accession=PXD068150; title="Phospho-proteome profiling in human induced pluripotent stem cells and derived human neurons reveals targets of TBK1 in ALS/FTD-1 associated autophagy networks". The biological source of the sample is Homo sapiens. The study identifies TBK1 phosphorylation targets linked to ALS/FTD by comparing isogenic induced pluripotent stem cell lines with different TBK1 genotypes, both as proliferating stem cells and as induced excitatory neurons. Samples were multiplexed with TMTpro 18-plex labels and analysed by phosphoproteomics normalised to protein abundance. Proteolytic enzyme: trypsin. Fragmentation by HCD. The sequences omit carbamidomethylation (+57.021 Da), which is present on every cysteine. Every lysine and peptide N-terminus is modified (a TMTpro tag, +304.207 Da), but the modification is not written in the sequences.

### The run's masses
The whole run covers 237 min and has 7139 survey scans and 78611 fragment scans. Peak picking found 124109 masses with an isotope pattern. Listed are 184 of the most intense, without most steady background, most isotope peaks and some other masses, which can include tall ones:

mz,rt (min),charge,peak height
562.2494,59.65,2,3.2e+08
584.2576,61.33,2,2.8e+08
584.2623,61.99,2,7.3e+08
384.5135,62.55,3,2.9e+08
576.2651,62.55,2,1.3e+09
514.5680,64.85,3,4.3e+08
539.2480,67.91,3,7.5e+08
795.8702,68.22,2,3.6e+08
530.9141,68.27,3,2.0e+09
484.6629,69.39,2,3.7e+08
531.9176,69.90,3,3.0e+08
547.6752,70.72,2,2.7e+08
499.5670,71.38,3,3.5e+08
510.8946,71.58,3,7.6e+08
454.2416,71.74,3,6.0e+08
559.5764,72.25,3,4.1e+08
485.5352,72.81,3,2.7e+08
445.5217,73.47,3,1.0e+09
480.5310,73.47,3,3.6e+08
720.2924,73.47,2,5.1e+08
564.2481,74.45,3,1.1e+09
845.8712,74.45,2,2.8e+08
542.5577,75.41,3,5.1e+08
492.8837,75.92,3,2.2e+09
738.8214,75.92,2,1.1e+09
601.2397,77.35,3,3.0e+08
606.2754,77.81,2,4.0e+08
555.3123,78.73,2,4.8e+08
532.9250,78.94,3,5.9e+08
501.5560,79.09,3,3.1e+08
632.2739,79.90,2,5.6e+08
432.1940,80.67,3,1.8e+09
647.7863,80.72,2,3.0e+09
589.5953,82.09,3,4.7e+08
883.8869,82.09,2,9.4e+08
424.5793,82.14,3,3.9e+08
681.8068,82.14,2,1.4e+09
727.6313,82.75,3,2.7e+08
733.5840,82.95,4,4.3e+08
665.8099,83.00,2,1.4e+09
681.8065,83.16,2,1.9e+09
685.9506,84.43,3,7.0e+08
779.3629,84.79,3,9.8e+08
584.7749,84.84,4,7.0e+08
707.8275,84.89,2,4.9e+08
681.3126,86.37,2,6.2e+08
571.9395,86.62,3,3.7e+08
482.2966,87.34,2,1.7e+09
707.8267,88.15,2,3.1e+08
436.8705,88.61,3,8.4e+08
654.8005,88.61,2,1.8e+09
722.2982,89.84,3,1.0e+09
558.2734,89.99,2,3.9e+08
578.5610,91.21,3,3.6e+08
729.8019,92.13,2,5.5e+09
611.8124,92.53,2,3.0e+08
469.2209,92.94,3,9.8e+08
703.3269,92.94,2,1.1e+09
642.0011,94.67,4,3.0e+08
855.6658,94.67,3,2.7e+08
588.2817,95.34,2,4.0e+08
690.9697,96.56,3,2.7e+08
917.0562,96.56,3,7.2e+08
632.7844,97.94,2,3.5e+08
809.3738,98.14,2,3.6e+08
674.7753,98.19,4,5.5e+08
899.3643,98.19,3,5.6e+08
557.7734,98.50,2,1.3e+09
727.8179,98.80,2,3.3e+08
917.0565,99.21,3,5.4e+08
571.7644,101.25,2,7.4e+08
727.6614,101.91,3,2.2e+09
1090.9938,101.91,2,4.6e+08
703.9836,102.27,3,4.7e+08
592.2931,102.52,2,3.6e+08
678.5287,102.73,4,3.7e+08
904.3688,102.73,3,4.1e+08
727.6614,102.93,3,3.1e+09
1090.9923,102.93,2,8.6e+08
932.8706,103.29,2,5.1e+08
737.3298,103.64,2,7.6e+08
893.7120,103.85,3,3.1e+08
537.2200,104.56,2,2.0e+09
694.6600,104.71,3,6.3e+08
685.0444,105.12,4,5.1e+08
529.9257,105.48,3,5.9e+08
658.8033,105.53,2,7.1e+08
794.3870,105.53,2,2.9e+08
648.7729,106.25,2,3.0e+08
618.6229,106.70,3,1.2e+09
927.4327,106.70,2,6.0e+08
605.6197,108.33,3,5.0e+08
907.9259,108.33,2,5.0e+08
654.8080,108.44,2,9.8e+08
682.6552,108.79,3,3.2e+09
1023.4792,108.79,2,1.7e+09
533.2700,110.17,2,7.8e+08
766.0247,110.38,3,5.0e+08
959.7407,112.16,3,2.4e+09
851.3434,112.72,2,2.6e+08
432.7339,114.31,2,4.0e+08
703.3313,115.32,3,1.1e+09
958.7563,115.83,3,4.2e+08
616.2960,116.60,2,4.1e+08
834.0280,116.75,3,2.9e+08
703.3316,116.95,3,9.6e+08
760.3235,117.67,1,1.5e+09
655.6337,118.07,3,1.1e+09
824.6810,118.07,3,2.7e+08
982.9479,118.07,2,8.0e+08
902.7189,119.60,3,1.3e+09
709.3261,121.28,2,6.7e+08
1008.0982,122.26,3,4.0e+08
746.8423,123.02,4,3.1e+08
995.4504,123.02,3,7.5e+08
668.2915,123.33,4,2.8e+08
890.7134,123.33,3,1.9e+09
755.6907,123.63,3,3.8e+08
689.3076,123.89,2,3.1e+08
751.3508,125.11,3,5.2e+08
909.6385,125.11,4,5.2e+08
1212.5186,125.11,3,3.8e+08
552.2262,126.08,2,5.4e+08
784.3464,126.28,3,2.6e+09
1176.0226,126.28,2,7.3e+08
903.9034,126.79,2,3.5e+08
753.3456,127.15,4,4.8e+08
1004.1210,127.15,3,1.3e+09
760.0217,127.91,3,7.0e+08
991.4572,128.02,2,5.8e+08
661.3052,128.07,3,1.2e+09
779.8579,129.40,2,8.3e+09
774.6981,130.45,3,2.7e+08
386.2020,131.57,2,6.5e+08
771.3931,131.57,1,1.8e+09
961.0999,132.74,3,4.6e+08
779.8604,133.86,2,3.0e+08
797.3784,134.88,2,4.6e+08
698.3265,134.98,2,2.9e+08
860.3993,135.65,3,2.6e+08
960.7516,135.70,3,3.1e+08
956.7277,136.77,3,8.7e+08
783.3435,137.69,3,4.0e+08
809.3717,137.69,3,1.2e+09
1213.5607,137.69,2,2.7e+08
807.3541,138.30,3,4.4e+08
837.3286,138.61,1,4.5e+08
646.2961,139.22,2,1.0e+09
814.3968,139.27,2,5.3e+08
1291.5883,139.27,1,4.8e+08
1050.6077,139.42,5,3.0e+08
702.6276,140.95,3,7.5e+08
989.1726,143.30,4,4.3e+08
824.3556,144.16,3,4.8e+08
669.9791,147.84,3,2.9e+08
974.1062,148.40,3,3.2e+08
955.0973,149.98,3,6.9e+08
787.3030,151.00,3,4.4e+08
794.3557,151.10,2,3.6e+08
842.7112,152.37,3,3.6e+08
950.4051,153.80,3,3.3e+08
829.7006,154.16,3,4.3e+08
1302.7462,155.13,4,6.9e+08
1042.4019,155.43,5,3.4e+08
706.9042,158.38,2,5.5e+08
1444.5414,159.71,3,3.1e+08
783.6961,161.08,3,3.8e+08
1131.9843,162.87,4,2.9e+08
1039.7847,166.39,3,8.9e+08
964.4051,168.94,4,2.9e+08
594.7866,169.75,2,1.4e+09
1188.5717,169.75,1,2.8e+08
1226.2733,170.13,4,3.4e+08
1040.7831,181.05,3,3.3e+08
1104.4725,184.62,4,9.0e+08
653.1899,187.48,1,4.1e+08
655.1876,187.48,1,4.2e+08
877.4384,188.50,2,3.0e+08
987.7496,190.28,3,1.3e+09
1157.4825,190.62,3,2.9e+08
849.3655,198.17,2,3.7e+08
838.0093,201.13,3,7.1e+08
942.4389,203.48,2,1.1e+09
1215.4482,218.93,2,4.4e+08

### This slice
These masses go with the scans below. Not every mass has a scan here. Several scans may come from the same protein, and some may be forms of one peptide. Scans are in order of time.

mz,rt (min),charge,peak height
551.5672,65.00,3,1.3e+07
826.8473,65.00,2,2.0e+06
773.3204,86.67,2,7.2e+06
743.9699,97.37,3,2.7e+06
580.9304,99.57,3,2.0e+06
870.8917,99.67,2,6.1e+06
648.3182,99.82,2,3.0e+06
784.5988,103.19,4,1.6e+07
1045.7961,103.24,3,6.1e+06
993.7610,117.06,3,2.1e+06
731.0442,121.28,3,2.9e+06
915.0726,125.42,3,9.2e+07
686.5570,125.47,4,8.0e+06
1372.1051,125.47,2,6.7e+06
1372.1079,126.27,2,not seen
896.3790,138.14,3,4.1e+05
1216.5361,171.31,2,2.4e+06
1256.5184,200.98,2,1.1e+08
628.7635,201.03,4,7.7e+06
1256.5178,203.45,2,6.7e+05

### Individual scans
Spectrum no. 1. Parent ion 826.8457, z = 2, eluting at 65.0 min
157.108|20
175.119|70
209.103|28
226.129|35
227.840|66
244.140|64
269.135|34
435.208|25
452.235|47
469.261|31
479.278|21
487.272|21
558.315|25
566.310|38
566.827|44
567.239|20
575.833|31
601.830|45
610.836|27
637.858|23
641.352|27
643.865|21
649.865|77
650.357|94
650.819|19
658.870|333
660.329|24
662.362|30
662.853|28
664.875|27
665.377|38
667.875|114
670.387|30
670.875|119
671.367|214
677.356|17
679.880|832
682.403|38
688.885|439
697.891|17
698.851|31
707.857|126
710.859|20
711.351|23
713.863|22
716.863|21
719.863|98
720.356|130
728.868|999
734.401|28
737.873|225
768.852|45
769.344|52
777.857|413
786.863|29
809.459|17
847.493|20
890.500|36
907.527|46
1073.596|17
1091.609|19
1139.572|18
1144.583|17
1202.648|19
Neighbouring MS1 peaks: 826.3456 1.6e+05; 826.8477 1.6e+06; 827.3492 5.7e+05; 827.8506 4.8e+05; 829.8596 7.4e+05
Peak labels:
- y1 +R, 175.119
- b2 +SS, 479.278
- b3 +S, 566.310
- b4 +V, 665.377
- y1-H2O, 157.108
- y2-H3PO4, 244.140
- y4-H3PO4, 567.239
- b5-H3PO4, 734.401
- b6-H3PO4, 890.500
- precursor-H3PO4++, 777.857
Match: SSSVS[+79.9663]RS[+79.9663]RS[+79.9663]R, probability 0.90
Source protein: Serine/arginine-rich splicing factor 2 (SRSF2, Q01130) (or a close relative)

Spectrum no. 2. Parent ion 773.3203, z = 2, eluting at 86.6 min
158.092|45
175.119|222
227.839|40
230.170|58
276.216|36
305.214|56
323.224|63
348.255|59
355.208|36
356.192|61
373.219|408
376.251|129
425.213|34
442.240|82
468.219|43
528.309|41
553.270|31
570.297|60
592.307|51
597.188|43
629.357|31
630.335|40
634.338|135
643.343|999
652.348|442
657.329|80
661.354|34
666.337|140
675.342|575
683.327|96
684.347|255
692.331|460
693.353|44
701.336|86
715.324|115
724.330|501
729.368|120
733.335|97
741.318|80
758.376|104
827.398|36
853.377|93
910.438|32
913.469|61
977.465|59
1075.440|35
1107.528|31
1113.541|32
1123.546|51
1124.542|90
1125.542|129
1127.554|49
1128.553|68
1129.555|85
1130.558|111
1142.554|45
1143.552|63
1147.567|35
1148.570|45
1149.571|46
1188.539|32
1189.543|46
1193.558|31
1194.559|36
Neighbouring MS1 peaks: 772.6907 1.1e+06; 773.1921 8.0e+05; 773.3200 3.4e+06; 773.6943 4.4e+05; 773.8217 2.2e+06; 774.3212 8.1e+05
Peak labels:
- y1 +R, 175.119
- y3 +PT, 373.219
- b1 +A, 376.251
- y1-NH3, 158.092
- y3-H2O, 355.208
- y3-NH3, 356.192
- y4-H3PO4, 442.240
- y5-H3PO4, 570.297
- y6-H3PO4, 657.329
- y7-H3PO4, 758.376
- b3-H3PO4, 592.307
- b4-H3PO4, 693.353
- b7-H3PO4, 1075.440
- a1, 348.255
- precursor-H3PO4++, 724.330
- precursor-CH4SO++, 741.318
- cleaved tag, 305.214
Match: AM[+15.9949]S[+79.9663]TSQS[+79.9663]PTR, probability 0.95
Source protein: Zinc finger protein with KRAB and SCAN domains 8 (ZKSCAN8, Q15776)

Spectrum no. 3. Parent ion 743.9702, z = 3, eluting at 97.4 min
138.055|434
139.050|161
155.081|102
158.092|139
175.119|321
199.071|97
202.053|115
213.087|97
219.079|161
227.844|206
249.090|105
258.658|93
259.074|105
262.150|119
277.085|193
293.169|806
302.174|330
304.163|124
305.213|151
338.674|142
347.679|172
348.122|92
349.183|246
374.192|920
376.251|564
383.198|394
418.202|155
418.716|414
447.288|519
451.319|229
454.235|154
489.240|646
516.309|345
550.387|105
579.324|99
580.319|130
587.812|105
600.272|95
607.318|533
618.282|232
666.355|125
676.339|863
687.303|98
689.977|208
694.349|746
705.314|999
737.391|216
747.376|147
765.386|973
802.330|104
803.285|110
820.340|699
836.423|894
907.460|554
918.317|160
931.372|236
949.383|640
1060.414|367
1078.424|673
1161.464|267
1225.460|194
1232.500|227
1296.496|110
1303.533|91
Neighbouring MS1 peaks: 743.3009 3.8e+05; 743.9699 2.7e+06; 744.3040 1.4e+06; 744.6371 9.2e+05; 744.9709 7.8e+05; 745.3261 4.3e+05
Peak labels:
- y1 +R, 175.119
- y2 +S, 262.150
- y3 +S, 349.183
- y7, 803.285
- y8 +D, 918.317
- b1 +A, 376.251
- b2 +A, 447.288
- b3 +C, 607.318
- b4 +S, 694.349
- b5 +A, 765.386
- b6 +A, 836.423
- b7 +A, 907.460
- y1-NH3, 158.092
- y4-H3PO4, 418.202
- y5-H3PO4, 489.240
- y6-H3PO4, 618.282
- y7-H3PO4, 705.314
- y8-H3PO4, 820.340
- y9-H3PO4, 949.383
- y10-H3PO4, 1078.424
- y11-H3PO4, 1225.460
- y12-H3PO4, 1296.496
- b4-H2O, 676.339
- b5-H2O, 747.376
- a3, 579.324
- a4, 666.355
- a5, 737.391
- internal AM[+15.9949], 219.079
- internal M[+15.9949]E-CO, 249.090
- internal M[+15.9949]E-H2O, 259.074
- internal M[+15.9949]E, 277.085
- internal AM[+15.9949]E, 348.122
- cleaved tag, 305.213
Match: AACSAAAM[+15.9949]EEDSEAS[+79.9663]SSR, probability 0.90; or AACSAAAM[+15.9949]EEDSEASS[+79.9663]SR, probability 0.05
Too few site-determining ions to place the modification firmly.
Source protein: Ubiquitin-protein ligase E3A (UBE3A, Q05086)

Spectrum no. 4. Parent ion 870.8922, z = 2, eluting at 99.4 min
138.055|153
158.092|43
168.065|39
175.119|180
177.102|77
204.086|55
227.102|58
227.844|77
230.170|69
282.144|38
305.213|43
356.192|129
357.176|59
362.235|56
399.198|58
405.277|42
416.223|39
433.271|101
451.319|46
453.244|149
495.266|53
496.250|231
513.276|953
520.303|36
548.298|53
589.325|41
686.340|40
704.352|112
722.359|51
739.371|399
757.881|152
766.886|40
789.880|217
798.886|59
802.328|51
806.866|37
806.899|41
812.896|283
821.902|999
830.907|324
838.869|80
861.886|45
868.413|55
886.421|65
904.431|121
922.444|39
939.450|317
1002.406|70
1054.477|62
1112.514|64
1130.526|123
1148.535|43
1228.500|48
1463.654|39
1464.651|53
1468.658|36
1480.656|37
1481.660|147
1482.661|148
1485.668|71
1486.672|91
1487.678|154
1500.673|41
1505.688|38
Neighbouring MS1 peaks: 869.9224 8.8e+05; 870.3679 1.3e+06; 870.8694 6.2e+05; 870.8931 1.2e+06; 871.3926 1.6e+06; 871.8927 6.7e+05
Peak labels:
- y1 +R, 175.119
- y4 +PSG, 416.223
- y5 +P, 513.276
- y7 +PE, 739.371
- y8 +E, 868.413
- y9 +A, 939.450
- y10 +D, 1054.477
- b1 +G, 362.235
- b2 +A, 433.271
- b3 +S, 520.303
- b5 +S[+79.9663]D, 802.328
- b7 +AE, 1002.406
- b9 +PE, 1228.500
- y1-NH3, 158.092
- y4-NH3, 399.198
- y5-H2O, 495.266
- y5-NH3, 496.250
- b4-H3PO4, 589.325
- b5-H3PO4, 704.352
- b7-H3PO4, 904.431
- b9-H3PO4, 1130.526
- a2, 405.277
- precursor-H3PO4++, 821.902
- precursor-H2O++, 861.886
- internal EP, 227.102
- internal PPS, 282.144
- cleaved tag, 305.213
Match: GASS[+79.9663]DAEPEPPSGR, probability 0.98
Source protein: Structural maintenance of chromosomes protein 4 (SMC4, Q9NTJ3)

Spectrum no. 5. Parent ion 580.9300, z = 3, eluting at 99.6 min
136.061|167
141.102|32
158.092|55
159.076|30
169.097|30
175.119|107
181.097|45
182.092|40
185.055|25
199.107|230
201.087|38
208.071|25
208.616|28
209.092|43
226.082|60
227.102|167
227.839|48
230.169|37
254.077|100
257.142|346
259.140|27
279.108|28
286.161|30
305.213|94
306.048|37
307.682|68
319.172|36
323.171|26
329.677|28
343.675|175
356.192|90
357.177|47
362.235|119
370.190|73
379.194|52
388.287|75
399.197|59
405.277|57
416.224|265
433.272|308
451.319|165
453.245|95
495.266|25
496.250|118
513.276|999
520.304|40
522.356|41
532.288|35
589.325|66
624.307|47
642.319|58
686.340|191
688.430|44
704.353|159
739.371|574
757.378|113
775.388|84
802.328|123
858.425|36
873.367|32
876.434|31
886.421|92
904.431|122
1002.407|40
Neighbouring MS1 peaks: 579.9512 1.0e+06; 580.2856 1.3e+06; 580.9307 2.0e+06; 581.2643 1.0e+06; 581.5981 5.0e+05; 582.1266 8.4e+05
The same neutral mass as scan 4, at another charge and at about the same time. The peaks in common include scan 4's b2, b3, b5, b7, y1, y4, y5 and y7.
Peak labels:
- y1 +R, 175.119
- y3 +SG, 319.172
- y4 +P, 416.224
- y4++, 208.616
- y5 +P, 513.276
- y5++, 257.142
- y6 +E, 642.319
- y7 +P, 739.371
- y7++, 370.190
- b1 +G, 362.235
- b2 +A, 433.272
- b3 +S, 520.304
- b5 +S[+79.9663]D, 802.328
- b6 +A, 873.367
- b7 +E, 1002.407
- y1-NH3, 158.092
- y4-NH3, 399.197
- y5-H2O, 495.266
- y5-NH3, 496.250
- y6-H2O, 624.307
- b4-H3PO4, 589.325
- b5-H3PO4, 704.353
- b6-H3PO4, 775.388
- b7-H3PO4, 904.431
- a2, 405.277
- internal AS, 159.076
- internal EP-CO, 199.107
- internal AE, 201.087
- internal EP-H2O, 209.092
- internal EP, 227.102
- cleaved tag, 305.213
Match: GASS[+79.9663]DAEPEPPSGR, probability 0.95
Source protein: Structural maintenance of chromosomes protein 4 (SMC4, Q9NTJ3)

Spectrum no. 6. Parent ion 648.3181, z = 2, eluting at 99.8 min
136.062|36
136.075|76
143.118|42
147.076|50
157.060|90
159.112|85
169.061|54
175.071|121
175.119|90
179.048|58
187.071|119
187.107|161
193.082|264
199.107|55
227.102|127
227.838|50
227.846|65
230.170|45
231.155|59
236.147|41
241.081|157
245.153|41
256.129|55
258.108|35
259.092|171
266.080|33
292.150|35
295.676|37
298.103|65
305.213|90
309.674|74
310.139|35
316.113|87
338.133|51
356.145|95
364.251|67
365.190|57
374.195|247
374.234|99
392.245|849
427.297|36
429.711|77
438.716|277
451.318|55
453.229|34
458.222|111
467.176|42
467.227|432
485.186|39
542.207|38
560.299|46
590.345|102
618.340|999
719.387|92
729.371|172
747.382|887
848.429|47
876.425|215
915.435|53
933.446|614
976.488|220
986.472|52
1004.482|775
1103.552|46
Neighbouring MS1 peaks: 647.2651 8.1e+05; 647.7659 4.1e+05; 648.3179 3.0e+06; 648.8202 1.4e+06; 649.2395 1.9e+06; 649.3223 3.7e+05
Peak labels:
- y2 +SS, 193.082
- y3 +V, 292.150
- b1 +S, 392.245
- b3 +PE, 618.340
- b4 +E, 747.382
- b5 +E, 876.425
- b6 +G, 933.446
- b7 +A, 1004.482
- b8 +V, 1103.552
- y2-H2O, 175.071
- b4-H2O, 729.371
- b6-H2O, 915.435
- b7-H2O, 986.472
- a1, 364.251
- a3, 590.345
- a4, 719.387
- a5, 848.429
- a7, 976.488
- internal VS-CO, 159.112
- internal EG-H2O, 169.061
- internal EG, 187.071
- internal VS, 187.107
- internal PE-CO, 199.107
- internal PE, 227.102
- internal EE-H2O, 241.081
- internal EGA, 258.108
- internal EE, 259.092
- internal EEG-H2O, 298.103
- internal EEG, 316.113
- internal PEE-H2O, 338.133
- internal PEE, 356.145
- internal PEEE, 485.186
- internal PEEEG, 542.207
- cleaved tag, 305.213
Match: SPEEEGAVSS, probability 0.99
Source protein: Serine/arginine-rich splicing factor 2 (SRSF2, Q01130)

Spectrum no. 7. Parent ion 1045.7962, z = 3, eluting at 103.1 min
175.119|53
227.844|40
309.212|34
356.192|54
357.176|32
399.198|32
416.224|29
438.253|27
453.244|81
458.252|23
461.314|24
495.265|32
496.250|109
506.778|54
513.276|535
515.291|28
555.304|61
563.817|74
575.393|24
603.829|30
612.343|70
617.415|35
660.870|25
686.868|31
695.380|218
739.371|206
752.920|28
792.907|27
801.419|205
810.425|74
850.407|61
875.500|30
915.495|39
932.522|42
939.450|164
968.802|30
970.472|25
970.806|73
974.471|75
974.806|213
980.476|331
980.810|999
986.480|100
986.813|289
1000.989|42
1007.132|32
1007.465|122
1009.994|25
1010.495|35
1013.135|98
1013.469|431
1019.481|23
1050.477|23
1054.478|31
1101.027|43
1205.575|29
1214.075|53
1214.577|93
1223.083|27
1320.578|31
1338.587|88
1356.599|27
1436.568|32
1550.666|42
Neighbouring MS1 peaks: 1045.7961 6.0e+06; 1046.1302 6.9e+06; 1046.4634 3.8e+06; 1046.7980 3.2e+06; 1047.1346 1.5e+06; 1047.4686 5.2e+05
Against scan 4, this peptide measures about 1394.60 Da heavier. The peaks in common include that scan's y1, y4, y5, y7, y9 and y10.
Peak labels:
- y1 +R, 175.119
- y4 +PSG, 416.224
- y5 +P, 513.276
- y7 +PE, 739.371
- y9 +AE, 939.450
- y10 +D, 1054.478
- y14, 1436.568
- b1 +R, 461.314
- b2 +R, 617.415
- b2++, 309.212
- b4 +EE, 875.500
- b4++, 438.253
- b5 +G, 932.522
- b6++ +P, 515.291
- b7++ +P, 563.817
- b8++ +P, 612.343
- b9++ +P, 660.870
- b12++ +S[+79.9663]PD, 850.407
- y4-NH3, 399.198
- y5-H2O, 495.265
- y5-NH3, 496.250
- y14-H3PO4, 1338.587
- y16-H3PO4, 1550.666
- b5-NH3, 915.495
- b5-NH3++, 458.252
- b6-NH3++, 506.778
- b7-NH3++, 555.304
- b8-NH3++, 603.829
- b10-H3PO4++, 695.380
- b12-H3PO4++, 801.419
- precursor-H3PO4+++, 1013.135
Match: RREEGPPPPS[+79.9663]PDGASS[+79.9663]DAEPEPPSGR, probability 0.60; or RREEGPPPPS[+79.9663]PDGAS[+79.9663]SDAEPEPPSGR, probability 0.40
Too few site-determining ions to place the modification firmly.
Source protein: Structural maintenance of chromosomes protein 4 (SMC4, Q9NTJ3)

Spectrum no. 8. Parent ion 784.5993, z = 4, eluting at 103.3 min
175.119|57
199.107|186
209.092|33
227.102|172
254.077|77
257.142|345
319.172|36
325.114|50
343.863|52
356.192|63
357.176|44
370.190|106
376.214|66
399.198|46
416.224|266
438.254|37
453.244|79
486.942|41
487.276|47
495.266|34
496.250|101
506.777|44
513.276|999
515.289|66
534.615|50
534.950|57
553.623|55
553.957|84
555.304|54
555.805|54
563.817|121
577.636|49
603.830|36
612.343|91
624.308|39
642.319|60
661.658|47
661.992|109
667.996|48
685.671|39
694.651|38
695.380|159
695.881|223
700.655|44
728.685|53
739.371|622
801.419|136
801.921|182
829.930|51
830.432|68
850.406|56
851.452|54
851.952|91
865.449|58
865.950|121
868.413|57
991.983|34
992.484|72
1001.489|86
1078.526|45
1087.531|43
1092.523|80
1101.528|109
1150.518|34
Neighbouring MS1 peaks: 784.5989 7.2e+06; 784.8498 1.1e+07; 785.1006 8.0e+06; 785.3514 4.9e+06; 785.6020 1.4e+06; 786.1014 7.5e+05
Relative to scan 4, this peptide measures about 1394.60 Da heavier. The peaks in common include scan 4's y1, y4, y5, y7 and y8.
Peak labels:
- y1 +R, 175.119
- y3 +SG, 319.172
- y4 +P, 416.224
- y5 +P, 513.276
- y5++, 257.142
- y6 +E, 642.319
- y7 +P, 739.371
- y7++, 370.190
- y8 +E, 868.413
- b4++, 438.254
- b6++ +GP, 515.289
- b6+++, 343.863
- b7++ +P, 563.817
- b7+++, 376.214
- b8++ +P, 612.343
- b12++, 850.406
- y4-NH3, 399.198
- y5-H2O, 495.266
- y5-NH3, 496.250
- y6-H2O, 624.308
- b6-NH3++, 506.777
- b7-NH3++, 555.304
- b8-NH3++, 603.830
- b10-H3PO4++, 695.380
- b12-H3PO4++, 801.419
- b13-H3PO4++, 829.930
- b14-H3PO4++, 865.449
- internal EP-CO, 199.107
- internal EP-H2O, 209.092
- internal EP, 227.102
- b7-NH3++ iso1, 555.805
- b10-H3PO4++ iso1, 695.881
- b12-H3PO4++ iso1, 801.921
- b13-H3PO4++ iso1, 830.432
- b14-H3PO4++ iso1, 865.950
Match: RREEGPPPPS[+79.9663]PDGASS[+79.9663]DAEPEPPSGR, probability 0.60; or RREEGPPPPS[+79.9663]PDGAS[+79.9663]SDAEPEPPSGR, probability 0.40
Too few site-determining ions to place the modification firmly.
Source protein: Structural maintenance of chromosomes protein 4 (SMC4, Q9NTJ3)

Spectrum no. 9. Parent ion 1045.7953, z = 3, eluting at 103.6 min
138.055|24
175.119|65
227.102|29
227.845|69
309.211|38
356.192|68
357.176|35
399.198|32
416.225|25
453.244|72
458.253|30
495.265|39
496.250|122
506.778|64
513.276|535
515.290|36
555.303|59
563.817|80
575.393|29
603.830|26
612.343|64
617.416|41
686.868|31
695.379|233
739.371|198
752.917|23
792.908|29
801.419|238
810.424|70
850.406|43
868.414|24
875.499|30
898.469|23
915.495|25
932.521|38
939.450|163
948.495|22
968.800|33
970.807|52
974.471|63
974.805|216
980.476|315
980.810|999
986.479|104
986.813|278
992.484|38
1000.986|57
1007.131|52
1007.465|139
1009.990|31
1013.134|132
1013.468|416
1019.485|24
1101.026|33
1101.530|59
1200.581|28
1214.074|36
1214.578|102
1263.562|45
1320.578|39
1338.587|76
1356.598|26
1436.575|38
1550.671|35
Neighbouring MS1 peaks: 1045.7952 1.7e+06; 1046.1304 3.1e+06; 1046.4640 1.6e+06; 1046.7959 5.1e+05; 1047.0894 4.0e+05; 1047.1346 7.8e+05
Compared with scan 4, this peptide measures about 1394.59 Da heavier. Shared peaks include scan 4's y1, y4, y5, y7, y8 and y9.
Peak labels:
- y1 +R, 175.119
- y4 +PSG, 416.225
- y5 +P, 513.276
- y7 +PE, 739.371
- y8 +E, 868.414
- y9 +A, 939.450
- y14, 1436.575
- b2 +RR, 617.416
- b2++, 309.211
- b4 +EE, 875.499
- b5 +G, 932.521
- b6++ +P, 515.290
- b7++ +P, 563.817
- b8++ +P, 612.343
- b12++, 850.406
- y4-NH3, 399.198
- y5-H2O, 495.265
- y5-NH3, 496.250
- y14-H3PO4, 1338.587
- y16-H3PO4, 1550.671
- b5-NH3, 915.495
- b5-NH3++, 458.253
- b6-NH3++, 506.778
- b7-NH3++, 555.303
- b8-NH3++, 603.830
- b10-H3PO4++, 695.379
- b12-H3PO4++, 801.419
- precursor-H3PO4+++, 1013.134
- internal EP, 227.102
- precursor-H3PO4+++ iso1, 1013.468
Match: RREEGPPPPS[+79.9663]PDGASS[+79.9663]DAEPEPPSGR, probability 0.55; or RREEGPPPPS[+79.9663]PDGAS[+79.9663]SDAEPEPPSGR, probability 0.40
Too few site-determining ions to place the modification firmly.
Source protein: Structural maintenance of chromosomes protein 4 (SMC4, Q9NTJ3)

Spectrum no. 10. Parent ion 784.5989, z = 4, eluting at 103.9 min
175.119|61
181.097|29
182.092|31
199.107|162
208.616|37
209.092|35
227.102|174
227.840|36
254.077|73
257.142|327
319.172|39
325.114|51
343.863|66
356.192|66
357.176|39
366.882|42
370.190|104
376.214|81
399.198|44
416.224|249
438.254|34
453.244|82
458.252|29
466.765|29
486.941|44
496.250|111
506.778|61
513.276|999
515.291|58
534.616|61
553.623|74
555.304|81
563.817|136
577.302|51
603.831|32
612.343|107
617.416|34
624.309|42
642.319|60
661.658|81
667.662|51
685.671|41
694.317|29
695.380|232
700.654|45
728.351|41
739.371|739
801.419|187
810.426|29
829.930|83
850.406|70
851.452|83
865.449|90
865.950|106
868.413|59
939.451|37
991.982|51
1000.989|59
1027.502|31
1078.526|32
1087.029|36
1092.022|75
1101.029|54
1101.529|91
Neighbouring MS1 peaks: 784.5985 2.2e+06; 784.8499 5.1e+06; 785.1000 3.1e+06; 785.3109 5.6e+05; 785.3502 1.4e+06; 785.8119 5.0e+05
Relative to scan 4, this peptide measures about 1394.60 Da heavier. Shared peaks include that scan's y1, y4, y5, y7, y8 and y9.
Peak labels:
- y1 +R, 175.119
- y3 +SG, 319.172
- y4 +P, 416.224
- y4++, 208.616
- y5 +P, 513.276
- y5++, 257.142
- y6 +E, 642.319
- y7 +P, 739.371
- y7++, 370.190
- y8 +E, 868.413
- y9 +A, 939.451
- b2 +RR, 617.416
- b4++ +EE, 438.254
- b5++ +G, 466.765
- b6++ +P, 515.291
- b6+++, 343.863
- b7++ +P, 563.817
- b7+++, 376.214
- b8++ +P, 612.343
- b12++, 850.406
- y4-NH3, 399.198
- y5-NH3, 496.250
- y6-H2O, 624.309
- b5-NH3++, 458.252
- b6-NH3++, 506.778
- b7-NH3++, 555.304
- b8-NH3++, 603.831
- b10-H3PO4++, 695.380
- b12-H3PO4++, 801.419
- b13-H3PO4++, 829.930
- b14-H3PO4++, 865.449
- internal EP-CO, 199.107
- internal EP-H2O, 209.092
- internal EP, 227.102
- b14-H3PO4++ iso1, 865.950
Match: RREEGPPPPS[+79.9663]PDGASS[+79.9663]DAEPEPPSGR, probability 0.55; or RREEGPPPPS[+79.9663]PDGAS[+79.9663]SDAEPEPPSGR, probability 0.45
Too few site-determining ions to place the modification firmly.
Source protein: Structural maintenance of chromosomes protein 4 (SMC4, Q9NTJ3)

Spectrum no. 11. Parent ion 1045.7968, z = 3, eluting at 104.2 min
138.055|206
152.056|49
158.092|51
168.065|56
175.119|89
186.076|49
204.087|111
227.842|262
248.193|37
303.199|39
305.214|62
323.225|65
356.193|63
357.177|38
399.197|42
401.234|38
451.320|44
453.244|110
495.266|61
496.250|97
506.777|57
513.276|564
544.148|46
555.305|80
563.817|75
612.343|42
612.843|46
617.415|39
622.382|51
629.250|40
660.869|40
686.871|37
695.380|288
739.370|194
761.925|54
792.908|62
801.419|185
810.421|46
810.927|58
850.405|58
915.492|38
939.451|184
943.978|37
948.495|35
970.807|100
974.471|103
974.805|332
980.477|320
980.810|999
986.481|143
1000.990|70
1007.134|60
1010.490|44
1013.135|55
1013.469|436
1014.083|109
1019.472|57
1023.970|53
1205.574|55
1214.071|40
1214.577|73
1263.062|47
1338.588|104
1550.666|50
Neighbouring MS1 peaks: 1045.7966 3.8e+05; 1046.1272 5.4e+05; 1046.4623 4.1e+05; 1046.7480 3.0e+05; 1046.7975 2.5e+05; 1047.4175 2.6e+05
Relative to scan 4, this peptide measures about 1394.60 Da heavier. Recurring here: that scan's y1, y5, y7 and y9.
Peak labels:
- y1 +R, 175.119
- y5, 513.276
- y7 +PE, 739.370
- y9 +AE, 939.451
- b2 +RR, 617.415
- b7++, 563.817
- b8++ +P, 612.343
- b9++ +P, 660.869
- b12++ +S[+79.9663]PD, 850.405
- y1-NH3, 158.092
- y4-NH3, 399.197
- y5-H2O, 495.266
- y5-NH3, 496.250
- y14-H3PO4, 1338.588
- y16-H3PO4, 1550.666
- b5-NH3, 915.492
- b6-NH3++, 506.777
- b7-NH3++, 555.305
- b10-H3PO4++, 695.380
- b12-H3PO4++, 801.419
- b21-H3PO4++, 1263.062
- precursor-H3PO4+++, 1013.135
- cleaved tag, 305.214
- b8++ iso1, 612.843
Match: RREEGPPPPS[+79.9663]PDGASS[+79.9663]DAEPEPPSGR, probability 0.50; or RREEGPPPPS[+79.9663]PDGAS[+79.9663]SDAEPEPPSGR, probability 0.35
Too few site-determining ions to place the modification firmly.
Source protein: Structural maintenance of chromosomes protein 4 (SMC4, Q9NTJ3)

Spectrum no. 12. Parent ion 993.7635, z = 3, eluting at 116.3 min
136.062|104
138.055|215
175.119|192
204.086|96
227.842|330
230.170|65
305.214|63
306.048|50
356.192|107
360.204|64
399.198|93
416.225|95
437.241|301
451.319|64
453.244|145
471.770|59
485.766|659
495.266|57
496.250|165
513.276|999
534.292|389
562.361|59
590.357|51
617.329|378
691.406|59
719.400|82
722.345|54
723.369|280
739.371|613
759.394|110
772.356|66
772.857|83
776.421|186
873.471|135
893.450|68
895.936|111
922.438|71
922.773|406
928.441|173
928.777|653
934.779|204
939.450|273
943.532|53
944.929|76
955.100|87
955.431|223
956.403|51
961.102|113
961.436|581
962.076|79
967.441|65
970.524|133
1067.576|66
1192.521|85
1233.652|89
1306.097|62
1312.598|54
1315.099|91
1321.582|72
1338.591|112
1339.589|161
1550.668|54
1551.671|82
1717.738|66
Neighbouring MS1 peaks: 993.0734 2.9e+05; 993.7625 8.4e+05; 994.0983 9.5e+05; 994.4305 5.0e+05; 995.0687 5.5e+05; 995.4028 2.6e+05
Relative to scan 4, this peptide measures about 1238.50 Da heavier. Recurring here: that scan's y1, y4, y5, y7 and y9.
Peak labels:
- y1 +R, 175.119
- y4 +PSG, 416.225
- y5 +P, 513.276
- y7 +PE, 739.371
- y9 +AE, 939.450
- b2 +RE, 590.357
- b3 +E, 719.400
- b3++, 360.204
- b4 +G, 776.421
- b5 +P, 873.471
- b5++, 437.241
- b6 +P, 970.524
- b6++, 485.766
- b7 +P, 1067.576
- b7++, 534.292
- b11++, 772.356
- y4-NH3, 399.198
- y5-H2O, 495.266
- y5-NH3, 496.250
- y7-NH3, 722.345
- y14-H3PO4, 1338.591
- y16-H3PO4, 1550.668
- b4-NH3, 759.394
- b9-H3PO4, 1233.652
- b9-H3PO4++, 617.329
- b11-H3PO4++, 723.369
- a2, 562.361
- a3, 691.406
- precursor-H3PO4+++, 961.102
- cleaved tag, 305.214
- b11++ iso1, 772.857
- y14-H3PO4 iso1, 1339.589
- y16-H3PO4 iso1, 1551.671
Match: REEGPPPPS[+79.9663]PDGASS[+79.9663]DAEPEPPSGR, probability 0.55; or REEGPPPPS[+79.9663]PDGAS[+79.9663]SDAEPEPPSGR, probability 0.40
Too few site-determining ions to place the modification firmly.
Source protein: Structural maintenance of chromosomes protein 4 (SMC4, Q9NTJ3)

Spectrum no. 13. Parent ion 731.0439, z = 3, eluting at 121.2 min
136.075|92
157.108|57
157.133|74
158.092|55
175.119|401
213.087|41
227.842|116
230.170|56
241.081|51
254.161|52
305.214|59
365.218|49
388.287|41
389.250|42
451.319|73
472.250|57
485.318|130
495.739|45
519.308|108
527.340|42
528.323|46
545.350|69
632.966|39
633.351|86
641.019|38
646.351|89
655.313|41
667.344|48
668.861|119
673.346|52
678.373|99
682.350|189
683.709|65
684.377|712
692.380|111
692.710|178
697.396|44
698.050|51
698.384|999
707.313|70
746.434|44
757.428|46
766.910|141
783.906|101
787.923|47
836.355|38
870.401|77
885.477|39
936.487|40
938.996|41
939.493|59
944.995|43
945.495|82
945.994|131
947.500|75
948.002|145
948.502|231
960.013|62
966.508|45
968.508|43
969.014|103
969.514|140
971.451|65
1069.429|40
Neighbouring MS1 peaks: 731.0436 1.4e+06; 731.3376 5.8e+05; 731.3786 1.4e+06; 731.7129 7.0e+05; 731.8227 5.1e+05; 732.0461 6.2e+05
Peak labels:
- y1 +R, 175.119
- y4 +TLR, 545.350
- y6 +PD, 757.428
- b2 +VD, 519.308
- b3 +N, 633.351
- b4 +L, 746.434
- y1-H2O, 157.108
- y1-NH3, 158.092
- y4-H2O, 527.340
- y4-NH3, 528.323
- y13-H3PO4++, 787.923
- b9-H3PO4++, 668.861
- b14-H3PO4++, 960.013
- precursor-H3PO4+++, 698.384
- Y immonium, 136.075
- cleaved tag, 305.214
Match: VDNLTYRTS[+79.9663]PDTLRR, probability 0.60; or VDNLT[+79.9663]YRTSPDTLRR, probability 0.20; or VDNLTYRT[+79.9663]SPDTLRR, probability 0.05
Too few site-determining ions to place the modification firmly.
Source protein: Serine/arginine-rich splicing factor 2 (SRSF2, Q01130)

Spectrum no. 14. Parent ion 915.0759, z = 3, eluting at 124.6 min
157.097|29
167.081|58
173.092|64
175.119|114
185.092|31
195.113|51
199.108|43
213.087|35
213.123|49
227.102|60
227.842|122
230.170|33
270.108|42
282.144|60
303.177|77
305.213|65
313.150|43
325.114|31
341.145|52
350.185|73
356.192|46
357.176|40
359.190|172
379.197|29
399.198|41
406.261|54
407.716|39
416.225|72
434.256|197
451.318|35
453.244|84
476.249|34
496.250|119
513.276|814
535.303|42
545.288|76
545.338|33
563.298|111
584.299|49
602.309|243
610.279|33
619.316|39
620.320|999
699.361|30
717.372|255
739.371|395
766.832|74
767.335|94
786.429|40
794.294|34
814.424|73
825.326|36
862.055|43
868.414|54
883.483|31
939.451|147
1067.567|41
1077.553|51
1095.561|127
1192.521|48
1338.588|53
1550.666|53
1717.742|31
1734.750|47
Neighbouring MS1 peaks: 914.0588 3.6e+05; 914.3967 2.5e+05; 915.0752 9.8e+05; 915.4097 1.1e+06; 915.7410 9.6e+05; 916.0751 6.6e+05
Compared with scan 4, this peptide measures about 1002.44 Da heavier. The peaks in common include that scan's y1, y4, y5, y7, y8 and y9.
Peak labels:
- y1 +R, 175.119
- y4 +PSG, 416.225
- y5 +P, 513.276
- y7 +PE, 739.371
- y8 +E, 868.414
- y9 +A, 939.451
- b1 +E, 434.256
- b2 +E, 563.298
- b3 +G, 620.320
- b4 +P, 717.372
- b5 +P, 814.424
- b8 +PPS, 1095.561
- y4-NH3, 399.198
- y5-NH3, 496.250
- y6-NH3++, 313.150
- y14-H3PO4, 1338.588
- y16-H3PO4, 1550.666
- y18-H3PO4, 1734.750
- b2-H2O, 545.288
- b3-H2O, 602.309
- b4-H2O, 699.361
- b8-H2O, 1077.553
- a1, 406.261
- a2, 535.303
- a5, 786.429
- a8, 1067.567
- internal PS-CO, 157.097
- internal PS-H2O, 167.081
- internal PS, 185.092
- internal PP, 195.113
- internal EP-CO, 199.108
- internal PD, 213.087
- internal EP, 227.102
- internal PDG, 270.108
- internal PPS, 282.144
- internal PDGA, 341.145
- internal PPPS, 379.197
- internal PPPPS, 476.249
- cleaved tag, 305.213
Match: EEGPPPPSPDGASS[+79.9663]DAEPEPPSGR, probability 0.55; or EEGPPPPSPDGAS[+79.9663]SDAEPEPPSGR, probability 0.45
Too few site-determining ions to place the modification firmly.
Source protein: Structural maintenance of chromosomes protein 4 (SMC4, Q9NTJ3)

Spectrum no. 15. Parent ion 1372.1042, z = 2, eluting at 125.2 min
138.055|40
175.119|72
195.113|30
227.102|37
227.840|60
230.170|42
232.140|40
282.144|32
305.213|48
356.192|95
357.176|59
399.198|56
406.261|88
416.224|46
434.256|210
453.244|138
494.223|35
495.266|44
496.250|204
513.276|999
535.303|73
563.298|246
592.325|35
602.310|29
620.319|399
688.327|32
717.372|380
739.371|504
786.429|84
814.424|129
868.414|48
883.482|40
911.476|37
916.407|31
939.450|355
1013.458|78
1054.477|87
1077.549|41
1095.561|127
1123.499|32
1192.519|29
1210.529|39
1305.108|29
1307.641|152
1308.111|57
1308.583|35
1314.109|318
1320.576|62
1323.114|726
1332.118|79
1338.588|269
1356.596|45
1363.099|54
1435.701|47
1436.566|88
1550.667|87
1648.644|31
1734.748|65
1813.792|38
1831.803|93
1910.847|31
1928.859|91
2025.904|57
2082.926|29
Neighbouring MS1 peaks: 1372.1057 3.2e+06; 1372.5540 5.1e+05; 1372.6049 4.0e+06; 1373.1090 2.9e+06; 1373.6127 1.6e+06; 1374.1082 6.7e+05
Against scan 4, the neutral mass is about 1002.42 Da heavier. Shared peaks include scan 4's y1, y4, y5, y7, y8, y9 and y10. Moved by the same mass: that scan's b2 to 1435.701 (b12 here).
Peak labels:
- y1 +R, 175.119
- y2 +G, 232.140
- y4 +PS, 416.224
- y5 +P, 513.276
- y7 +PE, 739.371
- y8 +E, 868.414
- y9 +A, 939.450
- y10 +D, 1054.477
- y14, 1436.566
- y16 +PD, 1648.644
- b1 +E, 434.256
- b2 +E, 563.298
- b3 +G, 620.319
- b4 +P, 717.372
- b5 +P, 814.424
- b6 +P, 911.476
- b8 +PS, 1095.561
- b10 +PD, 1307.641
- b12 +GA, 1435.701
- y4-NH3, 399.198
- y5-H2O, 495.266
- y5-NH3, 496.250
- y11-H3PO4, 1123.499
- y12-H3PO4, 1210.529
- y14-H3PO4, 1338.588
- y16-H3PO4, 1550.667
- y18-H3PO4, 1734.748
- y19-H3PO4, 1831.803
- y19-H3PO4++, 916.407
- y20-H3PO4, 1928.859
- y21-H3PO4, 2025.904
- y21-H3PO4++, 1013.458
- y22-H3PO4, 2082.926
- b3-H2O, 602.310
- b8-H2O, 1077.549
- a1, 406.261
- a2, 535.303
- a3, 592.325
- a5, 786.429
- a6, 883.482
- precursor-H3PO4++, 1323.114
- precursor-H2O++, 1363.099
- internal PP, 195.113
- internal EP, 227.102
- internal PPS, 282.144
- internal PPSPD, 494.223
- cleaved tag, 305.213
Match: EEGPPPPSPDGASS[+79.9663]DAEPEPPSGR, probability 0.80; or EEGPPPPSPDGAS[+79.9663]SDAEPEPPSGR, probability 0.20
Too few site-determining ions to place the modification firmly.
Source protein: Structural maintenance of chromosomes protein 4 (SMC4, Q9NTJ3)

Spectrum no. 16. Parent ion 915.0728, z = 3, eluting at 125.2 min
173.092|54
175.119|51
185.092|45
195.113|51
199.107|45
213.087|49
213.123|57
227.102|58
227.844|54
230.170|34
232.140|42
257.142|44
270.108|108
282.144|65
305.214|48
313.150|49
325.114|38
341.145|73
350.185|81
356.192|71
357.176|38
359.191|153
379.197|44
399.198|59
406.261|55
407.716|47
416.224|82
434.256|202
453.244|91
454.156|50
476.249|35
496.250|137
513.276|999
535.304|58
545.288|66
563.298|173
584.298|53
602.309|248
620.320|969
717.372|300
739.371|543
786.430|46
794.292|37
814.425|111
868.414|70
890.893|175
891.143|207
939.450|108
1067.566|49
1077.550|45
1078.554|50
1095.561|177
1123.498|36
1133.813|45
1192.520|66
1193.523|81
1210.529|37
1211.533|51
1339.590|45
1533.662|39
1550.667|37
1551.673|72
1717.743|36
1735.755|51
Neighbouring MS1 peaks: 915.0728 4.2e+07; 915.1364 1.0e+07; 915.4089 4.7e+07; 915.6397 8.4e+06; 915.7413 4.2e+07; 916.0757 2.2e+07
Relative to scan 4, the neutral mass is about 1002.43 Da heavier. Shared peaks include scan 4's y1, y4, y5, y7, y8 and y9.
Peak labels:
- y1 +R, 175.119
- y2 +G, 232.140
- y4 +PS, 416.224
- y5 +P, 513.276
- y5++, 257.142
- y7 +PE, 739.371
- y8 +E, 868.414
- y9 +A, 939.450
- b1 +E, 434.256
- b2 +E, 563.298
- b3 +G, 620.320
- b4 +P, 717.372
- b5 +P, 814.425
- b8 +PPS, 1095.561
- y4-NH3, 399.198
- y5-NH3, 496.250
- y6-NH3++, 313.150
- y11-H3PO4, 1123.498
- y12-H3PO4, 1210.529
- y16-H3PO4, 1550.667
- b2-H2O, 545.288
- b3-H2O, 602.309
- b8-H2O, 1077.550
- a1, 406.261
- a2, 535.304
- a5, 786.430
- a8, 1067.566
- internal PS, 185.092
- internal PP, 195.113
- internal EP-CO, 199.107
- internal PD, 213.087
- internal EP, 227.102
- internal PDG, 270.108
- internal PPS, 282.144
- internal PDGA, 341.145
- internal PPPS, 379.197
- internal PPPPS, 476.249
- cleaved tag, 305.214
- b8-H2O iso1, 1078.554
- y12-H3PO4 iso1, 1211.533
Match: EEGPPPPSPDGASS[+79.9663]DAEPEPPSGR, probability 0.65; or EEGPPPPSPDGAS[+79.9663]SDAEPEPPSGR, probability 0.30
Too few site-determining ions to place the modification firmly.
Source protein: Structural maintenance of chromosomes protein 4 (SMC4, Q9NTJ3)

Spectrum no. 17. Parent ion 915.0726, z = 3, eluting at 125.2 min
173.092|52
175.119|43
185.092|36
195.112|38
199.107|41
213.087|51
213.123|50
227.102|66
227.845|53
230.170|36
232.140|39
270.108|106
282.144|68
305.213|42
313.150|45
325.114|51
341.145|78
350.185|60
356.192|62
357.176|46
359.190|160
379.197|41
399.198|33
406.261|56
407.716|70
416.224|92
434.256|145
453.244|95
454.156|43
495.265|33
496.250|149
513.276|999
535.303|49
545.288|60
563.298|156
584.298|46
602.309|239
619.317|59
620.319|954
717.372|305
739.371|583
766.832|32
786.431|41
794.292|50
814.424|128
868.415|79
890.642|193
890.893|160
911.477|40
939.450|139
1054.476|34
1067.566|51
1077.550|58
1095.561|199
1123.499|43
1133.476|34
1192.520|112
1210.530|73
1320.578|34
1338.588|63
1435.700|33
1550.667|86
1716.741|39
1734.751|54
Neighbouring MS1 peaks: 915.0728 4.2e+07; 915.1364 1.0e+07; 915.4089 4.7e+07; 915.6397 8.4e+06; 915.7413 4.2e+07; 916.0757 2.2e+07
Compared with scan 4, this peptide measures about 1002.43 Da heavier. Shared peaks include that scan's y1, y4, y5, y7, y8, y9 and y10. Moved by the same mass: that scan's b2 to 1435.700 (b12 here).
Peak labels:
- y1 +R, 175.119
- y2 +G, 232.140
- y4 +PS, 416.224
- y5 +P, 513.276
- y7 +PE, 739.371
- y8 +E, 868.415
- y9 +A, 939.450
- y10 +D, 1054.476
- b1 +E, 434.256
- b2 +E, 563.298
- b3 +G, 620.319
- b4 +P, 717.372
- b5 +P, 814.424
- b6 +P, 911.477
- b8 +PS, 1095.561
- b12, 1435.700
- y4-NH3, 399.198
- y5-H2O, 495.265
- y5-NH3, 496.250
- y6-NH3++, 313.150
- y11-H3PO4, 1123.499
- y12-H3PO4, 1210.530
- y14-H3PO4, 1338.588
- y16-H3PO4, 1550.667
- y18-H3PO4, 1734.751
- b2-H2O, 545.288
- b3-H2O, 602.309
- b8-H2O, 1077.550
- a1, 406.261
- a2, 535.303
- a5, 786.431
- a8, 1067.566
- internal PS, 185.092
- internal PP, 195.112
- internal EP-CO, 199.107
- internal PD, 213.087
- internal EP, 227.102
- internal PDG, 270.108
- internal PPS, 282.144
- internal PDGA, 341.145
- internal PPPS, 379.197
- cleaved tag, 305.213
Match: EEGPPPPSPDGASS[+79.9663]DAEPEPPSGR, probability 0.80; or EEGPPPPSPDGAS[+79.9663]SDAEPEPPSGR, probability 0.15
Too few site-determining ions to place the modification firmly.
Source protein: Structural maintenance of chromosomes protein 4 (SMC4, Q9NTJ3)

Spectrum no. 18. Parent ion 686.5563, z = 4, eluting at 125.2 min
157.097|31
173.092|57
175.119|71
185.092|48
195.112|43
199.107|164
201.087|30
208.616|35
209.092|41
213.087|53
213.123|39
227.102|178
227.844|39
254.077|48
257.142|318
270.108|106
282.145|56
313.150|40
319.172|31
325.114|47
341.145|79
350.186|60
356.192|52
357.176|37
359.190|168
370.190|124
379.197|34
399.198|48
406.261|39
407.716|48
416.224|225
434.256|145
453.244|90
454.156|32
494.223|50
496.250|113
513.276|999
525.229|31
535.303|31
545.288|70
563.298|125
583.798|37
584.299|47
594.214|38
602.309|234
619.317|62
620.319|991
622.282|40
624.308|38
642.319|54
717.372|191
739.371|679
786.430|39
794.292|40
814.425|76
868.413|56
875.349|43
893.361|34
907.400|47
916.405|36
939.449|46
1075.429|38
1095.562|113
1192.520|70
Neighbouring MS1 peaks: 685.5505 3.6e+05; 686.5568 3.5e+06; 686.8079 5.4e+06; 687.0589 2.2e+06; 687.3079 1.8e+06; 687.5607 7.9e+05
Peak labels:
- y1 +R, 175.119
- y3 +SG, 319.172
- y4 +P, 416.224
- y4++, 208.616
- y5 +P, 513.276
- y5++, 257.142
- y6 +E, 642.319
- y7 +P, 739.371
- y7++, 370.190
- y8 +E, 868.413
- y9 +A, 939.449
- b1 +E, 434.256
- b2 +E, 563.298
- b3 +G, 620.319
- b4 +P, 717.372
- b5 +P, 814.425
- b8 +PPS, 1095.562
- y4-NH3, 399.198
- y5-NH3, 496.250
- y6-H2O, 624.308
- y6-NH3++, 313.150
- y19-H3PO4++, 916.405
- b2-H2O, 545.288
- b3-H2O, 602.309
- a1, 406.261
- a2, 535.303
- a5, 786.430
- internal PS-CO, 157.097
- internal AE-CO, 173.092
- internal PS, 185.092
- internal PP, 195.112
- internal EP-CO, 199.107
- internal AE, 201.087
- internal EP-H2O, 209.092
- internal PD, 213.087
- internal EP, 227.102
- internal PDG, 270.108
- internal PPS, 282.145
- internal PDGA, 341.145
- internal PPPS, 379.197
- internal PPSPD, 494.223
- internal PSPDGA, 525.229
Match: EEGPPPPSPDGAS[+79.9663]SDAEPEPPSGR, probability 0.45; or EEGPPPPSPDGASS[+79.9663]DAEPEPPSGR, probability 0.40; or EEGPPPPS[+79.9663]PDGASSDAEPEPPSGR, probability 0.10
Too few site-determining ions to place the modification firmly.
Source protein: Structural maintenance of chromosomes protein 4 (SMC4, Q9NTJ3)

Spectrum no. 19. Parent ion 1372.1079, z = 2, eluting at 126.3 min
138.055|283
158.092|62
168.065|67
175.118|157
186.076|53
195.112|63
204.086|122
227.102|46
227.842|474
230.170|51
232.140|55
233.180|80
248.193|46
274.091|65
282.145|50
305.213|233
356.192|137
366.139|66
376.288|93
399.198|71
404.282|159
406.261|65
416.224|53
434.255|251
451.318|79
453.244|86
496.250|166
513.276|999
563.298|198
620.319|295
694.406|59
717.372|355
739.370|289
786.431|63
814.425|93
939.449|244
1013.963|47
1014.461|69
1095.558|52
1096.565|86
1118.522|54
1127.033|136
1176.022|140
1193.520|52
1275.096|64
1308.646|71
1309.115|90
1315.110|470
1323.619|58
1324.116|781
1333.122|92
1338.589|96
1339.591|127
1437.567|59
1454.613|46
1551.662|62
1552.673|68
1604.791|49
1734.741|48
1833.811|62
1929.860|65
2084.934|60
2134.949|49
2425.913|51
Peak labels:
- y1 +R, 175.118
- y2 +G, 232.140
- y4 +PS, 416.224
- y5 +P, 513.276
- y7 +PE, 739.370
- y9 +AE, 939.449
- b1 +E, 434.255
- b2 +E, 563.298
- b3 +G, 620.319
- b4 +P, 717.372
- b5 +P, 814.425
- b8 +PPS, 1095.558
- y1-NH3, 158.092
- y4-NH3, 399.198
- y5-NH3, 496.250
- y14-H3PO4, 1338.589
- y18-H3PO4, 1734.741
- a1, 406.261
- a5, 786.431
- internal PP, 195.112
- internal EP, 227.102
- internal PPS, 282.145
- cleaved tag, 305.213
- y14-H3PO4 iso1, 1339.591
Match: EEGPPPPSPDGAS[+79.9663]SDAEPEPPSGR, probability 0.50; or EEGPPPPSPDGASS[+79.9663]DAEPEPPSGR, probability 0.40; or EEGPPPPS[+79.9663]PDGASSDAEPEPPSGR, probability 0.10
Too few site-determining ions to place the modification firmly.
Source protein: Structural maintenance of chromosomes protein 4 (SMC4, Q9NTJ3)

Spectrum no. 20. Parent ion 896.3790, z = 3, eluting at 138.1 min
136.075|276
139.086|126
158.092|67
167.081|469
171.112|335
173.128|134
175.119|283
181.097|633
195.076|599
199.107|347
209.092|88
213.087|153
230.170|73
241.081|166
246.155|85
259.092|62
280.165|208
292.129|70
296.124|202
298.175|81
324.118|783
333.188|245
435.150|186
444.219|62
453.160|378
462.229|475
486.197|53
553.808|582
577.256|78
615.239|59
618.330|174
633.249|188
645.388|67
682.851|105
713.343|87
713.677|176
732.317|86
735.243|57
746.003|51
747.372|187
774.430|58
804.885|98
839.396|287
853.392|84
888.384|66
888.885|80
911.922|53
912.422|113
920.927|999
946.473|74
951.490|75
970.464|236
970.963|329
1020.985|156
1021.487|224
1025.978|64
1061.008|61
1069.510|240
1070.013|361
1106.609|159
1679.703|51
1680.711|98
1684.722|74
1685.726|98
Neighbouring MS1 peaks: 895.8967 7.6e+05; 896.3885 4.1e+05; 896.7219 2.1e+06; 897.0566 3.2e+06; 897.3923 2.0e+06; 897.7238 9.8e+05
Peak labels: none made
Match: unidentified

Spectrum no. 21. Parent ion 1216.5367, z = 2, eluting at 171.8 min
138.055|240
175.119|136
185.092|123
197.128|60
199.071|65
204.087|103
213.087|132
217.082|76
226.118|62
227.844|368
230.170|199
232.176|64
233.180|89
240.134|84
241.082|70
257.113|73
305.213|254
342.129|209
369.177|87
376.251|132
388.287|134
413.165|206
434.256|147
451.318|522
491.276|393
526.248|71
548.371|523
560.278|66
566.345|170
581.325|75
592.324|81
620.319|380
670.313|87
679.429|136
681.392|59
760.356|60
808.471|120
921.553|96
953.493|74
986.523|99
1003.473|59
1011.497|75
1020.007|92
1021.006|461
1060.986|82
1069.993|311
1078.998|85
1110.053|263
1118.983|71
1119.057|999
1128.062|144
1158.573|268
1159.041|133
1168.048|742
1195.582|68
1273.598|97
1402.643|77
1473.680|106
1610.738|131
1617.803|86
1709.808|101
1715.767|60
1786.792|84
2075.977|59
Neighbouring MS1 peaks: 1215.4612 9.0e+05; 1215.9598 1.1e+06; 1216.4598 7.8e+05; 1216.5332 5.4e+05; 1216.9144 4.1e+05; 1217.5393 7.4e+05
Peak labels:
- y1 +K, 451.318
- y2 +D, 566.345
- y3 +I, 679.429
- y4 +E, 808.471
- y5 +L, 921.553
- b1 +A, 376.251
- b2 +D, 491.276
- b3 +E, 620.319
- a3, 592.324
- cleaved tag, 305.213
Match: ADEPS[+79.9663]SEES[+79.9663]DLEIDK, probability 0.35; or ADEPS[+79.9663]S[+79.9663]EESDLEIDK, probability 0.35; or ADEPSS[+79.9663]EES[+79.9663]DLEIDK, probability 0.25
Too few site-determining ions to place the modification firmly.
Source protein: Putative protein FAM10A4 (ST13P4, Q8IZP2) (or a close relative)

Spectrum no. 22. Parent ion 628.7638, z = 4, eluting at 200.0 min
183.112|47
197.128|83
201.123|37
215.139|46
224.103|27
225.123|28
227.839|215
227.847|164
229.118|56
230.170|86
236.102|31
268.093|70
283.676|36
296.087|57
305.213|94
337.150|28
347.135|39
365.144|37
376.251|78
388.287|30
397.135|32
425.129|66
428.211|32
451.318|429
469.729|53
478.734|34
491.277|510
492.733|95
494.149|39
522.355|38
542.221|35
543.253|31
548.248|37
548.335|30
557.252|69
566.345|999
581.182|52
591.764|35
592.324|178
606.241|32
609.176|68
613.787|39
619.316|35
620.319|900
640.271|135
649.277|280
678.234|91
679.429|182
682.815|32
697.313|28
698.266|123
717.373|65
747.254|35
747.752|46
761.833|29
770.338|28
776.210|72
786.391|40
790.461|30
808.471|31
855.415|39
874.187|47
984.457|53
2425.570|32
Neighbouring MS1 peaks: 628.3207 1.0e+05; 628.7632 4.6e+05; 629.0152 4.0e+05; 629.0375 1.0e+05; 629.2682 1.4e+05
Peak labels:
- y1 +K, 451.318
- y2 +D, 566.345
- y2++, 283.676
- y3 +I, 679.429
- y4 +E, 808.471
- b1 +A, 376.251
- b2 +D, 491.277
- b3 +E, 620.319
- b4 +P, 717.373
- y2-H2O, 548.335
- y4-H2O, 790.461
- b5-H3PO4, 786.391
- a3, 592.324
- internal DL-CO, 201.123
- internal DL, 229.118
- cleaved tag, 305.213
Match: ADEPS[+79.9663]S[+79.9663]EES[+79.9663]DLEIDK, probability 0.95
Source protein: Putative protein FAM10A4 (ST13P4, Q8IZP2) (or a close relative)

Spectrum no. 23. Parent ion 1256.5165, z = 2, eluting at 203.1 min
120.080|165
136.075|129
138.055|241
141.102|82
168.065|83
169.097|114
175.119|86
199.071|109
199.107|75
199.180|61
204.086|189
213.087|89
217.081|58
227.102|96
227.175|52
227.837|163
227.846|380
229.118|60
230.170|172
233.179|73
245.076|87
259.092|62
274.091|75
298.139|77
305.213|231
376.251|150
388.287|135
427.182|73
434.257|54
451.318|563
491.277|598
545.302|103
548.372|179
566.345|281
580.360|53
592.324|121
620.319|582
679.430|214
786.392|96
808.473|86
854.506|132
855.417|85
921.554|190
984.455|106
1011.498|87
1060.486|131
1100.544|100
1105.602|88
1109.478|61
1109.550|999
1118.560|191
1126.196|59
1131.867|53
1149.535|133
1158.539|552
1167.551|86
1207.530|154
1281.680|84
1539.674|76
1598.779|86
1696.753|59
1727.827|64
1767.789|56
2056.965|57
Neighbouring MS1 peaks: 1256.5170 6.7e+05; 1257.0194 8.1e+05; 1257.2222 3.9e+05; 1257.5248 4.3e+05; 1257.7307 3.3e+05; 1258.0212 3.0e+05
Same neutral mass as scan 22, in a different charge state, but 3 min later. Shared peaks include that scan's b1, b2, b3, y1, y2, y3 and y4.
Peak labels:
- y1 +K, 451.318
- y2 +D, 566.345
- y3 +I, 679.430
- y4 +E, 808.473
- y5 +L, 921.554
- b1 +A, 376.251
- b2 +D, 491.277
- b3 +E, 620.319
- y7-H3PO4, 1105.602
- b5-H3PO4, 786.392
- a3, 592.324
- precursor-H3PO4++, 1207.530
- cleaved tag, 305.213
Match: ADEPS[+79.9663]S[+79.9663]EES[+79.9663]DLEIDK, probability 0.95
Source protein: Putative protein FAM10A4 (ST13P4, Q8IZP2) (or a close relative)

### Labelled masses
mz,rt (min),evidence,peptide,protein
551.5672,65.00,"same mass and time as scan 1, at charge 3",SSSVS[+79.9663]RS[+79.9663]RS[+79.9663]R,SRSF2 (or a close relative)
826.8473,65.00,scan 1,SSSVS[+79.9663]RS[+79.9663]RS[+79.9663]R,SRSF2 (or a close relative)
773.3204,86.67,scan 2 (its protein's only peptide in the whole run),AM[+15.9949]S[+79.9663]TSQS[+79.9663]PTR,ZKSCAN8 (rests on one peptide)
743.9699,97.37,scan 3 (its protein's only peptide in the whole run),AACSAAAM[+15.9949]EEDSEAS[+79.9663]SSR (site uncertain),UBE3A (rests on one peptide)
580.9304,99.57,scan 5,GASS[+79.9663]DAEPEPPSGR,SMC4
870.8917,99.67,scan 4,GASS[+79.9663]DAEPEPPSGR,SMC4
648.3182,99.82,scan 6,SPEEEGAVSS,SRSF2
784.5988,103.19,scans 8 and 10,RREEGPPPPS[+79.9663]PDGASS[+79.9663]DAEPEPPSGR (site uncertain),SMC4
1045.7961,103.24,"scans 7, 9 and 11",RREEGPPPPS[+79.9663]PDGASS[+79.9663]DAEPEPPSGR (site uncertain),SMC4
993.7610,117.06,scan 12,REEGPPPPS[+79.9663]PDGASS[+79.9663]DAEPEPPSGR (site uncertain),SMC4
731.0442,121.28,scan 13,VDNLTYRTS[+79.9663]PDTLRR (site uncertain),SRSF2
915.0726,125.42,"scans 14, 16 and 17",EEGPPPPSPDGASS[+79.9663]DAEPEPPSGR (site uncertain),SMC4
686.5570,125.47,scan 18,EEGPPPPSPDGAS[+79.9663]SDAEPEPPSGR (site uncertain),SMC4
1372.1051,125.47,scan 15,EEGPPPPSPDGASS[+79.9663]DAEPEPPSGR (site uncertain),SMC4
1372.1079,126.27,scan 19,EEGPPPPSPDGAS[+79.9663]SDAEPEPPSGR (site uncertain),SMC4
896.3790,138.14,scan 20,unknown,-
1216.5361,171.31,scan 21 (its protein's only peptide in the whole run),ADEPS[+79.9663]SEES[+79.9663]DLEIDK (site uncertain),ST13P4 (or a close relative) (rests on one peptide)
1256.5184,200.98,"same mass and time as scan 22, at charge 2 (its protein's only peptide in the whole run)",ADEPS[+79.9663]S[+79.9663]EES[+79.9663]DLEIDK,ST13P4 (or a close relative) (rests on one peptide)
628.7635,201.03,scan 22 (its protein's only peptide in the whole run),ADEPS[+79.9663]S[+79.9663]EES[+79.9663]DLEIDK,ST13P4 (or a close relative) (rests on one peptide)
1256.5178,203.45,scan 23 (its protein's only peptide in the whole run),ADEPS[+79.9663]S[+79.9663]EES[+79.9663]DLEIDK,ST13P4 (or a close relative) (rests on one peptide)

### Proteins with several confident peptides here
- Scans 1, 6 and 13: 3 peptides of Serine/arginine-rich splicing factor 2 (SRSF2, Q01130). These scans cover residues 18-32, 173-182 and 212-221 of its 221 residues. 1 of the peptides could also come from a close relative.
- Scans 4, 5, 7, 8, 9, 10, 11, 12, 14, 15, 16, 17, 18 and 19: 4 peptides of Structural maintenance of chromosomes protein 4 (SMC4, Q9NTJ3). These scans cover residues 13-38 of its 1288 residues.